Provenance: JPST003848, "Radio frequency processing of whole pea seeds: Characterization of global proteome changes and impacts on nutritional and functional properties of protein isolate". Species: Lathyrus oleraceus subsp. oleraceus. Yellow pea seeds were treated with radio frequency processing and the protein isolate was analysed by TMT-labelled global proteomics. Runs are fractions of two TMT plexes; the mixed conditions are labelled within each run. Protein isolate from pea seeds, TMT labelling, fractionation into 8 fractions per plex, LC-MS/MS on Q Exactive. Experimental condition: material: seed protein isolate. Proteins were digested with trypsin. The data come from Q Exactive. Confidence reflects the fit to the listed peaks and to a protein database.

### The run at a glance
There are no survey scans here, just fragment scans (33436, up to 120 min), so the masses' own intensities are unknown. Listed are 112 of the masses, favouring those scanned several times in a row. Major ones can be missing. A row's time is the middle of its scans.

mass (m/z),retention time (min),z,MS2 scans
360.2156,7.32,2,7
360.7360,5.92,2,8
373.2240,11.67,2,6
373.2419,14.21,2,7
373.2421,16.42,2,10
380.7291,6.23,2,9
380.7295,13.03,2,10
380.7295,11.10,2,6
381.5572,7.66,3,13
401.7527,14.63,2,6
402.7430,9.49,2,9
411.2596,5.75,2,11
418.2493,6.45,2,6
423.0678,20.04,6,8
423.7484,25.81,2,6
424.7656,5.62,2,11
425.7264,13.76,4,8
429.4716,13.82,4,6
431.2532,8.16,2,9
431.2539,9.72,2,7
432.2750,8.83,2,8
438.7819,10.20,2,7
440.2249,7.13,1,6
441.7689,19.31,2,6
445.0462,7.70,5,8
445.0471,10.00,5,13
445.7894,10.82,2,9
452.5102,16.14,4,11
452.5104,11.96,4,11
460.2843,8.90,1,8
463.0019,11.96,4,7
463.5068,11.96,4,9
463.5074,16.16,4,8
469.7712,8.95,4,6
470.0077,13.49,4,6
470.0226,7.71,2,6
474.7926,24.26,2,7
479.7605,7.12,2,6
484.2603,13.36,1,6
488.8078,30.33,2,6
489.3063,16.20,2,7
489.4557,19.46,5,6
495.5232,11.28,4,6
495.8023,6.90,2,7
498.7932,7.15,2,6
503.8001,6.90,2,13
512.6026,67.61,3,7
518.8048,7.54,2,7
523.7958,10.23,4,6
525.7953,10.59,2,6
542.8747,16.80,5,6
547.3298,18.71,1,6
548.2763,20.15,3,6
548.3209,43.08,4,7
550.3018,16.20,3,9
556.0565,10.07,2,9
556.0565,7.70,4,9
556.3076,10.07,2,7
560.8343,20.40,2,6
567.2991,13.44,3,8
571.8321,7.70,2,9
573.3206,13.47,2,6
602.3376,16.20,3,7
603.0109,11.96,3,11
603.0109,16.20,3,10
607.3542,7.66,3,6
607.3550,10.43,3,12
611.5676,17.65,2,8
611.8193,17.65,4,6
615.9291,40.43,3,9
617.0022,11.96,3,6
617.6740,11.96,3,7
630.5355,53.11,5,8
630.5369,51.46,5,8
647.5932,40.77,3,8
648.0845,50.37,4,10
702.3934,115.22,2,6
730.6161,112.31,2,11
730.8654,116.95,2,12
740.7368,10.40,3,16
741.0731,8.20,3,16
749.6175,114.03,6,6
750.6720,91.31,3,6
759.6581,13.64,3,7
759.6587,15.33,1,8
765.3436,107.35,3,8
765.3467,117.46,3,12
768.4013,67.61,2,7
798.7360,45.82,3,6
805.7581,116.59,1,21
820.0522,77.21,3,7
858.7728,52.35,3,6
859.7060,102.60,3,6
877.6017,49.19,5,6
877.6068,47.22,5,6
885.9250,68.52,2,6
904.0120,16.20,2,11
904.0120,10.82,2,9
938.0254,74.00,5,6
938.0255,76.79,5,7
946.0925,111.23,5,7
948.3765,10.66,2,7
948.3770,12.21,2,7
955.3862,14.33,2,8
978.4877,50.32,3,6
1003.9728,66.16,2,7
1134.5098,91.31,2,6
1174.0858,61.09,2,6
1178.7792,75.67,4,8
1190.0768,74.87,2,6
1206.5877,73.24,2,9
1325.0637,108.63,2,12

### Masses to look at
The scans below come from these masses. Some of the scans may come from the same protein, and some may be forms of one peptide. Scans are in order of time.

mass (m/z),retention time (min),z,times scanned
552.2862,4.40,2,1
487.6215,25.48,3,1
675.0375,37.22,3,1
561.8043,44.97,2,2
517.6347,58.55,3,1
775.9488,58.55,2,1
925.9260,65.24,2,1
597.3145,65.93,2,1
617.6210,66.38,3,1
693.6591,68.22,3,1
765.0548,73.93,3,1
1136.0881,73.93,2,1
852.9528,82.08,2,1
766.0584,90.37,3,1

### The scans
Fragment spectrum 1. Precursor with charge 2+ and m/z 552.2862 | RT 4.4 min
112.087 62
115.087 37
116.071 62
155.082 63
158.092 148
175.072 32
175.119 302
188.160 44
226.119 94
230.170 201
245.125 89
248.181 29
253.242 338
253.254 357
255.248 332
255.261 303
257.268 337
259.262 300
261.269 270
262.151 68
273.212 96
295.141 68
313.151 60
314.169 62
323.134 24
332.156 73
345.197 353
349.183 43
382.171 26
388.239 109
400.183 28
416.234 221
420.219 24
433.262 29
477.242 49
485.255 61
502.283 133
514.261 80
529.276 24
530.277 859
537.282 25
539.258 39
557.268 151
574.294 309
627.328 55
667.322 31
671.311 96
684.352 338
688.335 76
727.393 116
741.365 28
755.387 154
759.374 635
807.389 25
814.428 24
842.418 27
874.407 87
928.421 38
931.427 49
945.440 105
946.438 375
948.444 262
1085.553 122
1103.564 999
Potential peptides:
  (tmt)-DANPGASSR [very high]
Assignments: imm(R-NH3) 112.087 | int(PG) 155.082 | y_1-NH3 158.092 | int(SS) 175.072 | y_1 175.119 | int(PGA) 226.119 | whole tag 230.170 | y_2-NH3 245.125 | y_2 262.151 | int(PGAS) 313.151 | y_3-NH3 332.156 | b_1 345.197 | y_3 349.183 | a_2 388.239 | int(PGASS) 400.183 | b_2 416.234 | y_4 420.219 | y_5 477.242 | a_3 502.283 | b_3 530.277 | y_6-NH3 557.268 | y_6 574.294 | b_4 627.328 | b_5-NH3 667.322 | y_7-NH3 671.311 | b_5 684.352 | y_7 688.335 | a_6 727.393 | y_8-H2O 741.365 | b_6 755.387 | y_8 759.374 | a_7 814.428 | b_7 842.418 | prec 1103.564

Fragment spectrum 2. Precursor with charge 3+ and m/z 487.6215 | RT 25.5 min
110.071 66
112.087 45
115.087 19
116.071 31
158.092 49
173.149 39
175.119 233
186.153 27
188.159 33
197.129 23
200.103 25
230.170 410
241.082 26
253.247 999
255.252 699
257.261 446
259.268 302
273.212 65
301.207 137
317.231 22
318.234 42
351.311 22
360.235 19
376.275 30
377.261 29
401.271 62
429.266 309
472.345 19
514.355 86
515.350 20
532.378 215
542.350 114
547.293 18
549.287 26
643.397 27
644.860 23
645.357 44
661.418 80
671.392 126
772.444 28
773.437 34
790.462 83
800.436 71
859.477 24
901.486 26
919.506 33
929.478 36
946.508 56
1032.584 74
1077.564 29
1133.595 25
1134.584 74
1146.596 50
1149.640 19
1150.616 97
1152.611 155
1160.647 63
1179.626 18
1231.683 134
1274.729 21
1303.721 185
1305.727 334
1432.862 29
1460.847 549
Potential peptides:
  (tmt)-AQIEEEK(tmt)R [very high]
Assignments: imm(R-NH3) 112.087 | y_1-NH3 158.092 | y_1 175.119 | whole tag 230.170 | a_1 273.212 | b_1 301.207 | a_2 401.271 | b_2 429.266 | a_3 514.355 | y_2-NH3 515.350 | y_2 532.378 | b_3 542.350 | a_4 643.397 | y_3 661.418 | b_4 671.392 | y_4-H2O 772.444 | y_4-NH3 773.437 | y_4 790.462 | b_5 800.436 | y_5-H2O 901.486 | y_5 919.506 | b_6 929.478 | y_6 1032.584 | y_7 1160.647 | prec 1460.847

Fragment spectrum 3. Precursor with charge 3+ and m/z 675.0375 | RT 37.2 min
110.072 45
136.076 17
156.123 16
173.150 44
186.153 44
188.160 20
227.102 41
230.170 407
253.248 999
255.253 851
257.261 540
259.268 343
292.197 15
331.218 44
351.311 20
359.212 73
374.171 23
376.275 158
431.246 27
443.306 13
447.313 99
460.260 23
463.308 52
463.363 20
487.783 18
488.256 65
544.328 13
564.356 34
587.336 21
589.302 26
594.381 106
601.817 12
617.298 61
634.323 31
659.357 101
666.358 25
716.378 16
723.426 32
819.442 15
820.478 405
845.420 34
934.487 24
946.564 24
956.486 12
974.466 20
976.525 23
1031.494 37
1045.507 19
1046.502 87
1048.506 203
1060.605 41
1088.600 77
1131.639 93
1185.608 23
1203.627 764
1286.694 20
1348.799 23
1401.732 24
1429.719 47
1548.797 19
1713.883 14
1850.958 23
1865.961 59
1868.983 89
Potential peptides:
  (tmt)-EEEK(tmt)NDPEFAK(tmt) [very high]
Assignments: whole tag 230.170 | a_1 331.218 | b_1 359.212 | int(PEF) 374.171 | y_1 376.275 | y_2 447.313 | a_2 460.260 | b_4(2+) 487.783 | b_2 488.256 | int(K(tmt)ND) 587.336 | a_3 589.302 | y_3 594.381 | b_3 617.298 | int(EK(tmt)ND) 716.378 | y_4 723.426 | y_5 820.478 | a_5 1060.605 | b_5 1088.600 | b_6-H2O 1185.608 | b_6 1203.627 | a_8 1401.732 | b_8 1429.719

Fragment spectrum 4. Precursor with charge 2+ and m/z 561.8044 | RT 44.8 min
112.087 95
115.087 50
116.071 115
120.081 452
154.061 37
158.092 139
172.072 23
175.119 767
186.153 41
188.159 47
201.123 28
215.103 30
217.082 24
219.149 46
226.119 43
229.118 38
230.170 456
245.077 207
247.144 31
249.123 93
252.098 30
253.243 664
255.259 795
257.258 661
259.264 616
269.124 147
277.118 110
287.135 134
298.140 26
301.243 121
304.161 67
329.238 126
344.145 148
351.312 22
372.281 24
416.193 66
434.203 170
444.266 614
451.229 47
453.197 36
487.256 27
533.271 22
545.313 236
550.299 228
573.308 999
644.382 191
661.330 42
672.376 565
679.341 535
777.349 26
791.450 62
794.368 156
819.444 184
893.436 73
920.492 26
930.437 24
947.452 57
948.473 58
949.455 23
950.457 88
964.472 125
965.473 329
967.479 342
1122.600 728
Potential peptides:
  (tmt)-VDEVFER [very high]
Assignments: imm(R-NH3) 112.087 | imm(F) 120.081 | y_1-NH3 158.092 | y_1 175.119 | int(EV-CO) 201.123 | int(DE-CO) 217.082 | int(VF-CO) 219.149 | int(EV) 229.118 | whole tag 230.170 | int(DE) 245.077 | int(VF) 247.144 | int(FE-CO) 249.123 | int(FE) 277.118 | y_2-NH3 287.135 | a_1 301.243 | y_2 304.161 | b_1 329.238 | int(DEV) 344.145 | y_3-NH3 434.203 | b_2 444.266 | y_3 451.229 | y_4-NH3 533.271 | a_3 545.313 | y_4 550.299 | b_3 573.308 | a_4 644.382 | y_5-H2O 661.330 | b_4 672.376 | y_5 679.341 | a_5 791.450 | y_6 794.368 | b_5 819.444 | prec 1122.600

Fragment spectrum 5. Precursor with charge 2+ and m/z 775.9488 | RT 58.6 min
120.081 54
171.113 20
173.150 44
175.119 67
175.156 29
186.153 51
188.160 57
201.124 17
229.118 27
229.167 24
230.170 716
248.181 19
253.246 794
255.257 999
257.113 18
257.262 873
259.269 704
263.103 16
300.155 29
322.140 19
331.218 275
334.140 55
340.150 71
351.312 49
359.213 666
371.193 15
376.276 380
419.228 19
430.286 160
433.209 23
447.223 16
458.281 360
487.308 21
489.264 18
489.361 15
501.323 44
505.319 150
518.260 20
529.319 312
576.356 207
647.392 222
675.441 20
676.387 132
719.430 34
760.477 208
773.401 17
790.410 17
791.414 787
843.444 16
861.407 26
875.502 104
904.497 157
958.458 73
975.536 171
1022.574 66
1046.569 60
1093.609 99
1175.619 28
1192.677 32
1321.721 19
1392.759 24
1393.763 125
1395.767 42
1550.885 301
Potential peptides:
  (tmt)-EVAFDIAAEK(tmt) [very high]
Assignments: imm(F) 120.081 | int(VA) 171.113 | int(DI-CO) 201.124 | int(DI) 229.118 | whole tag 230.170 | int(FD) 263.103 | int(DIA) 300.155 | a_1 331.218 | int(AFD) 334.140 | b_1 359.213 | int(DIAA) 371.193 | y_1 376.276 | a_2 430.286 | int(VAFD) 433.209 | int(AFDI) 447.223 | b_2 458.281 | y_2-H2O 487.308 | a_3 501.323 | y_2 505.319 | b_3 529.319 | y_3 576.356 | y_4 647.392 | b_4 676.387 | y_5 760.477 | b_5-H2O 773.401 | b_5 791.414 | y_6 875.502 | b_6 904.497 | b_7 975.536 | y_7 1022.574 | b_8 1046.569 | y_8 1093.609 | b_9 1175.619 | y_9 1192.677 | prec 1550.885

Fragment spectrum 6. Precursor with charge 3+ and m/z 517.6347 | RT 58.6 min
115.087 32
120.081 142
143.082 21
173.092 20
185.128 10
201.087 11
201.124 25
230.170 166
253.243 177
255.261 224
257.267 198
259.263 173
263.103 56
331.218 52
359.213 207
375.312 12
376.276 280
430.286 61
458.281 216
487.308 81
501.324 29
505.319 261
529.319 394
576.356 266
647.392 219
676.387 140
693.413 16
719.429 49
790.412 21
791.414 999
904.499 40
Same neutral mass as scan 5, in a different charge state and at about the same time. Recurring here: scan 5's b_3, b_4, b_5, b_6, y_1, y_2, y_3 and y_4.
Potential peptides:
  (tmt)-EVAFDIAAEK(tmt) [very high]
Assignments: int(AA-CO) 115.087 | imm(F) 120.081 | int(AA) 143.082 | int(AE-CO) 173.092 | int(IA) 185.128 | int(AE) 201.087 | whole tag 230.170 | int(FD) 263.103 | a_1 331.218 | b_1 359.213 | y_1 376.276 | a_2 430.286 | b_2 458.281 | y_2-H2O 487.308 | a_3 501.324 | y_2 505.319 | b_3 529.319 | y_3 576.356 | y_4 647.392 | b_4 676.387 | b_5 791.414 | b_6 904.499

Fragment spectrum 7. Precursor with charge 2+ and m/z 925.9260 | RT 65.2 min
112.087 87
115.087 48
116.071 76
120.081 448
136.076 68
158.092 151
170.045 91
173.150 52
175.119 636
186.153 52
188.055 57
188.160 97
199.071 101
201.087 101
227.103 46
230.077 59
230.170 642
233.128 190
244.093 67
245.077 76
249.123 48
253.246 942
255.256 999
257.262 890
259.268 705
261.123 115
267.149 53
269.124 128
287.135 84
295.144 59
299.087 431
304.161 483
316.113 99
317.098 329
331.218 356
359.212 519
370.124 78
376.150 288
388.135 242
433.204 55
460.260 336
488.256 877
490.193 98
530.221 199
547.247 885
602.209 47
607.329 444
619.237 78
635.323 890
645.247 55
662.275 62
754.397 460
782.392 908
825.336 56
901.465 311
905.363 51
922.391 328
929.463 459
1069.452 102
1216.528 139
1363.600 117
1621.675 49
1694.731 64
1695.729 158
Potential peptides:
  (tmt)-EEFFFPYDNEER [very high]
Assignments: imm(R-NH3) 112.087 | imm(F) 120.081 | imm(Y) 136.076 | y_1-NH3 158.092 | y_1 175.119 | int(DN) 230.077 | whole tag 230.170 | int(PY-CO) 233.128 | int(NE) 244.093 | int(PY) 261.123 | int(FF-CO) 267.149 | y_2-NH3 287.135 | int(FF) 295.144 | y_2 304.161 | a_1 331.218 | b_1 359.212 | int(PYD) 376.150 | y_3 433.204 | a_2 460.260 | b_2 488.256 | int(PYDN) 490.193 | y_4-NH3 530.221 | y_4 547.247 | a_3 607.329 | int(PYDNE) 619.237 | b_3 635.323 | y_5-NH3 645.247 | y_5 662.275 | a_4 754.397 | b_4 782.392 | y_6 825.336 | a_5 901.465 | y_7-NH3 905.363 | y_7 922.391 | b_5 929.463 | y_8 1069.452 | y_9 1216.528 | y_10 1363.600

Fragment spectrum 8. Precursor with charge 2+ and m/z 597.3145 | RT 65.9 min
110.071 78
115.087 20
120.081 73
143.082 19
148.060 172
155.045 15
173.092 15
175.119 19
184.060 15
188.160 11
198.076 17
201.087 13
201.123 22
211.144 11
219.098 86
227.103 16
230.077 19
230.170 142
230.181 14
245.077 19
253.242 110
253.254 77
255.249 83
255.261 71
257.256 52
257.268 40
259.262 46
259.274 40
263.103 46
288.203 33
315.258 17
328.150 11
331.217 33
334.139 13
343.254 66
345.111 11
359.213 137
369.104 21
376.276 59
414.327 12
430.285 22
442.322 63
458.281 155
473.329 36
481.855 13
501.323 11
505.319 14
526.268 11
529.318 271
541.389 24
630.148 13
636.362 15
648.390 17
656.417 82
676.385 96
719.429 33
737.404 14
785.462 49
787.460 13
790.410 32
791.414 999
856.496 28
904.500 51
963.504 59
Compared with scan 6, the neutral mass is about 357.27 Da lighter. The peaks in common include that scan's b_1, b_2, b_3, b_4, b_5 and b_6.
Potential peptides:
  (tmt)-EVAFDIAAE [very high]
Assignments: int(AA-CO) 115.087 | imm(F) 120.081 | int(AA) 143.082 | y_1 148.060 | y_2-H2O 201.087 | y_2 219.098 | whole tag 230.170 | int(FD) 263.103 | a_1 331.217 | int(AFD) 334.139 | b_1 359.213 | a_2 430.285 | b_2 458.281 | a_3 501.323 | b_3 529.318 | a_4 648.390 | b_4 676.385 | b_5 791.414 | b_6 904.500

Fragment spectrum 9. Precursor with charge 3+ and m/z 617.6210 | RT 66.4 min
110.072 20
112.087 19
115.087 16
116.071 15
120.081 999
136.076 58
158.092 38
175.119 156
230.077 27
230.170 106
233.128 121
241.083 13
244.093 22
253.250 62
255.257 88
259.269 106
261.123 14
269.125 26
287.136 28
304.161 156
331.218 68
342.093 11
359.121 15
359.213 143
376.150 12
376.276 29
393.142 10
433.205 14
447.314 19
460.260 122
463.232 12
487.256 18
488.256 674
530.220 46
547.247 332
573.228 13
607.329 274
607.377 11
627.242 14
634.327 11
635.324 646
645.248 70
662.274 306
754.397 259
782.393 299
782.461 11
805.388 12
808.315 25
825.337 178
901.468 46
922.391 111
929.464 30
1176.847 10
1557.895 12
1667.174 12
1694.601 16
The same neutral mass as scan 7, at another charge. Recurring here: that scan's b_5, y_1, y_2, y_3, y_4, y_5, y_6 and y_7.
Potential peptides:
  (tmt)-EEFFFPYDNEER [very high]
Assignments: imm(R-NH3) 112.087 | imm(F) 120.081 | imm(Y) 136.076 | y_1-NH3 158.092 | y_1 175.119 | int(DN) 230.077 | whole tag 230.170 | int(PY-CO) 233.128 | int(NE) 244.093 | int(PY) 261.123 | y_2-NH3 287.136 | y_2 304.161 | a_1 331.218 | int(DNE) 359.121 | b_1 359.213 | int(PYD) 376.150 | int(YDN) 393.142 | y_3 433.205 | a_2 460.260 | b_2 488.256 | y_4-NH3 530.220 | y_4 547.247 | a_3 607.329 | b_3 635.324 | y_5-NH3 645.248 | y_5 662.274 | a_4 754.397 | b_4 782.393 | y_6-NH3 808.315 | y_6 825.337 | a_5 901.468 | y_7 922.391 | b_5 929.464

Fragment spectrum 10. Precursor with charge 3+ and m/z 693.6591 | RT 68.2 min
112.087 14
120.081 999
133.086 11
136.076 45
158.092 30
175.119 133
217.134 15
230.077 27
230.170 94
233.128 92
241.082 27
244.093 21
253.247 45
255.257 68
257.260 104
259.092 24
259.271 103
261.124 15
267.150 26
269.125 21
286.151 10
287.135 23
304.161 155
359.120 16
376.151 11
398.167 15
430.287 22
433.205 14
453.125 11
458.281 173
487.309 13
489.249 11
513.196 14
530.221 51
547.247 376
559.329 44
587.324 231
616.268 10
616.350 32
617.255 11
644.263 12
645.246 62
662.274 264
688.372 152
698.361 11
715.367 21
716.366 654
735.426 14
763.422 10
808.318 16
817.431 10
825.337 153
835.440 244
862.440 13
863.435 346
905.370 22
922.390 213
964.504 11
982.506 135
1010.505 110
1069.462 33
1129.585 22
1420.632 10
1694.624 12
Against scan 9, this peptide measures about 228.11 Da heavier. The peaks in common include that scan's y_1, y_2, y_3, y_4, y_5, y_6 and y_7. Moved by the same mass: scan 9's b_1 to 587.324 (b_2 here), b_2 to 716.366 (b_3 here), b_3 to 863.435 (b_4 here), b_4 to 1010.505 (b_5 here).
Potential peptides:
  (tmt)-K(succ)EEFFFPYDNEER [high]
Assignments: imm(R-NH3) 112.087 | imm(F) 120.081 | imm(Y) 136.076 | y_1-NH3 158.092 | y_1 175.119 | int(DN) 230.077 | whole tag 230.170 | int(PY-CO) 233.128 | int(EE-H2O) 241.082 | int(NE) 244.093 | int(EE) 259.092 | int(PY) 261.124 | y_2-H2O 286.151 | y_2-NH3 287.135 | y_2 304.161 | int(DNE) 359.120 | int(PYD) 376.151 | a_1 430.287 | y_3 433.205 | b_1 458.281 | y_4-NH3 530.221 | y_4 547.247 | a_2 559.329 | b_2 587.324 | y_5-H2O 644.263 | y_5-NH3 645.246 | y_5 662.274 | a_3 688.372 | b_3-H2O 698.361 | b_3 716.366 | y_6-NH3 808.318 | y_6 825.337 | a_4 835.440 | b_4 863.435 | y_7-NH3 905.370 | y_7 922.390 | a_5 982.506 | b_5 1010.505 | y_8 1069.462

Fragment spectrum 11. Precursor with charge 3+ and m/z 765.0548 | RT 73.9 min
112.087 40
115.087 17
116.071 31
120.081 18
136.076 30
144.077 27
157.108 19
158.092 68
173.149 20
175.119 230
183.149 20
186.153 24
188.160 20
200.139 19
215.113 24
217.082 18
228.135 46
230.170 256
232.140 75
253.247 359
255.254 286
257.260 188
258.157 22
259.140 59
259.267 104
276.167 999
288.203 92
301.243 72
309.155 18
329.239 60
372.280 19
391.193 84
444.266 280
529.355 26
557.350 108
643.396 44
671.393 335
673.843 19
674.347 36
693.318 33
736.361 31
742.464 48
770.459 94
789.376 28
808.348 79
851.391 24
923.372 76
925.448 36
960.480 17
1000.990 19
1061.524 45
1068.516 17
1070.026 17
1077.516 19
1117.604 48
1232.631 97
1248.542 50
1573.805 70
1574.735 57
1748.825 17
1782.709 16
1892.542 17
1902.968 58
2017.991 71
Potential peptides:
  (tmt)-VDLNVPLDDNLNITDDTR with a sodium ion in place of a proton (+21.982 Da) (unlocalised) [high]
Assignments: imm(R-NH3) 112.087 | y_1-H2O 157.108 | y_1-NH3 158.092 | y_1 175.119 | int(LN-CO) 200.139 | int(TD) 217.082 | int(LN) 228.135 | whole tag 230.170 | y_2-H2O 258.157 | y_2-NH3 259.140 | y_2 276.167 | a_1 301.243 | b_1 329.239 | y_3 391.193 | b_2 444.266 | a_3 529.355 | b_3 557.350 | a_4 643.396 | b_4 671.393 | a_5 742.464 | b_5 770.459 | y_16(2+) 925.448 | y_9 1061.524 | b_8 1117.604 | b_9 1232.631 | b_12 1573.805 | b_15 1902.968 | b_16 2017.991

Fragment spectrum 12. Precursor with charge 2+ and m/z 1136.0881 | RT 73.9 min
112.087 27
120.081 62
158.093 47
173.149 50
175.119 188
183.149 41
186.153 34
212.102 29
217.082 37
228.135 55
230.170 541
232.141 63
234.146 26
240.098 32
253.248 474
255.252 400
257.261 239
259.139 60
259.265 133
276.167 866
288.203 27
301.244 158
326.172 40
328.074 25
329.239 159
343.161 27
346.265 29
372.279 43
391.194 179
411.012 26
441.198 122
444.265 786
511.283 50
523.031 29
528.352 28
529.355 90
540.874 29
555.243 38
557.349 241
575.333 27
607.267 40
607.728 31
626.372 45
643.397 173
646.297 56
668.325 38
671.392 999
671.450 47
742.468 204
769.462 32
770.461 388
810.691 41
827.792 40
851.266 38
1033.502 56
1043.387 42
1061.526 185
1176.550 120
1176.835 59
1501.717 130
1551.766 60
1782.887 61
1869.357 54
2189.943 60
Compared with scan 11, the neutral mass is about 21.98 Da lighter. Recurring here: that scan's b_2, b_3, b_4, b_5, y_1, y_2, y_3 and y_9.
Potential peptides:
  (tmt)-VDLNVPLDDNLNITDDTR [very high]
Assignments: imm(R-NH3) 112.087 | y_1-NH3 158.093 | y_1 175.119 | int(TD) 217.082 | int(LN) 228.135 | whole tag 230.170 | y_2-NH3 259.139 | y_2 276.167 | a_1 301.244 | int(PLD) 326.172 | b_1 329.239 | int(DLN) 343.161 | y_3 391.194 | int(PLDD) 441.198 | b_2 444.265 | a_3 529.355 | int(PLDDN) 555.243 | b_3 557.349 | y_5 607.267 | a_4 643.397 | y_11(2+) 646.297 | int(PLDDNL) 668.325 | b_4 671.392 | a_5 742.468 | b_5 770.461 | y_9 1061.526 | y_10 1176.550 | y_13 1501.717

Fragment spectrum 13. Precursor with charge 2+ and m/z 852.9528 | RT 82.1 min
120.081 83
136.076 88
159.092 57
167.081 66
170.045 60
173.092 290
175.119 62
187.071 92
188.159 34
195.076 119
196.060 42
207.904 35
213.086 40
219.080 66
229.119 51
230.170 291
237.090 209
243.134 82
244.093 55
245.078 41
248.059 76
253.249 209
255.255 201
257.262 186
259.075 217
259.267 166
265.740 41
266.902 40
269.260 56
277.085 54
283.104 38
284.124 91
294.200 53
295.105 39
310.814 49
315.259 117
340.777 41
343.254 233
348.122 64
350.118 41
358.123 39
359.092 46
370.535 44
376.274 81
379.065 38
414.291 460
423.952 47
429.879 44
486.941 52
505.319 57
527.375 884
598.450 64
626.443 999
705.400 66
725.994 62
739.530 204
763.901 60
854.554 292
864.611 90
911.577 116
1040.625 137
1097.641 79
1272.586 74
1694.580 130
Potential peptides:
  (tmt)-IALVIDGEGELEM(ox)A [very high]
Assignments: y_2-CH4SO 173.092 | int(GE) 187.071 | y_2-H2O 219.080 | int(ID) 229.119 | whole tag 230.170 | y_2 237.090 | int(EL) 243.134 | int(GEG) 244.093 | int(EM(ox)-H2O) 259.075 | int(EM(ox)) 277.085 | a_1 315.259 | b_1 343.254 | y_3-H2O 348.122 | b_2 414.291 | b_3 527.375 | a_4 598.450 | b_4 626.443 | b_5 739.530 | b_6 854.554 | b_7 911.577 | b_8 1040.625 | b_9 1097.641

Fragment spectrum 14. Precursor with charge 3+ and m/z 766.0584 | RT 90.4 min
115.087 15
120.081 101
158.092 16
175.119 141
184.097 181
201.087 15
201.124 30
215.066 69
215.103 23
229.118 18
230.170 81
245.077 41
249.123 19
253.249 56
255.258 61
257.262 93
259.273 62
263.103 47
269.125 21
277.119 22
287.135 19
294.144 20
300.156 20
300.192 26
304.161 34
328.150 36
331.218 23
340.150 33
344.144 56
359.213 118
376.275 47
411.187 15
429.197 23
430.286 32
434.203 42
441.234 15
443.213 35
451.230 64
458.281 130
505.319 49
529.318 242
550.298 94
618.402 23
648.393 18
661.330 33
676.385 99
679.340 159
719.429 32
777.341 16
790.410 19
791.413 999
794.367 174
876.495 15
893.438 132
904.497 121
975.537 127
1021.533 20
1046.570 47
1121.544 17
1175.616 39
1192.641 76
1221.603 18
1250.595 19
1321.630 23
Compared with scan 5, this peptide measures about 745.27 Da heavier. Shared peaks include scan 5's b_2, b_3, b_4, b_5, b_6, b_7, b_8 and b_9. Shifted by that mass: scan 5's y_1 to 1121.544 (y_8 here), y_2 to 1250.595 (y_9 here), y_3 to 1321.630 (y_10 here).
Potential peptides:
  (tmt)-EVAFDIAAEK(succ)VDEVFER [high]
Assignments: imm(F) 120.081 | y_1-NH3 158.092 | y_1 175.119 | int(AE) 201.087 | int(DI-CO) 201.124 | int(VD) 215.103 | int(DI) 229.118 | whole tag 230.170 | int(DE) 245.077 | int(FE-CO) 249.123 | int(FD) 263.103 | int(FE) 277.119 | y_2-NH3 287.135 | int(DIA) 300.156 | y_2 304.161 | a_1 331.218 | int(VDE) 344.144 | b_1 359.213 | int(AEK(succ)-H2O) 411.187 | int(AEK(succ)) 429.197 | a_2 430.286 | y_3-NH3 434.203 | int(K(succ)VD) 443.213 | y_3 451.230 | b_2 458.281 | b_3 529.318 | y_4 550.298 | a_4 648.393 | b_4 676.385 | y_5 679.340 | y_6-NH3 777.341 | b_5 791.413 | y_6 794.367 | y_7 893.438 | b_6 904.497 | b_7 975.537 | b_8 1046.570 | y_8 1121.544 | b_9 1175.616 | y_9 1250.595 | y_10 1321.630

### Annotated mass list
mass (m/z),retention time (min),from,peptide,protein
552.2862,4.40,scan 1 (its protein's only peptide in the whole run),(tmt)-DANPGASSR,RRM domain-containing protein (A0A9D4WCF7) (rests on one peptide)
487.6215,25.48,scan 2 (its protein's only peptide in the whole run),(tmt)-AQIEEEK(tmt)R,"Triose phosphate/phosphate translocator, chloroplastic (P21727) (rests on one peptide)"
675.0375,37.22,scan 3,(tmt)-EEEK(tmt)NDPEFAK(tmt),Phosphoglycerate kinase (A0A9D5BBA5)
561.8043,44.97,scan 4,(tmt)-VDEVFER,p54
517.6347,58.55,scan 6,(tmt)-EVAFDIAAEK(tmt),p54
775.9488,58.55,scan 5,(tmt)-EVAFDIAAEK(tmt),p54
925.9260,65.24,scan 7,(tmt)-EEFFFPYDNEER,p54
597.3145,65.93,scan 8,(tmt)-EVAFDIAAE,p54
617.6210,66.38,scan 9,(tmt)-EEFFFPYDNEER,p54
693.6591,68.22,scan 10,(tmt)-K(succ)EEFFFPYDNEER,p54
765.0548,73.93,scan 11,"(tmt)-VDLNVPLDDNLNITDDTR, carrying a sodium ion in place of a proton (+21.982 Da) at an undetermined site",Phosphoglycerate kinase (A0A9D5BBA5)
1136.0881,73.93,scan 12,(tmt)-VDLNVPLDDNLNITDDTR,Phosphoglycerate kinase (A0A9D5BBA5)
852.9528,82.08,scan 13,(tmt)-IALVIDGEGELEM(ox)A,p54
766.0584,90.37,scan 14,(tmt)-EVAFDIAAEK(succ)VDEVFER,p54

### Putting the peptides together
- Scans 3, 11 and 12: 2 peptides of Phosphoglycerate kinase (KIW84_010284, A0A9D5BBA5). These scans cover residues 118-135 and 220-230 of its 495 residues.
- Scans 4, 5, 6, 7, 8, 9, 10, 13 and 14: 7 peptides of p54 protein (p54, O49927). These scans cover residues 348-361 and 445-474 of its 483 residues.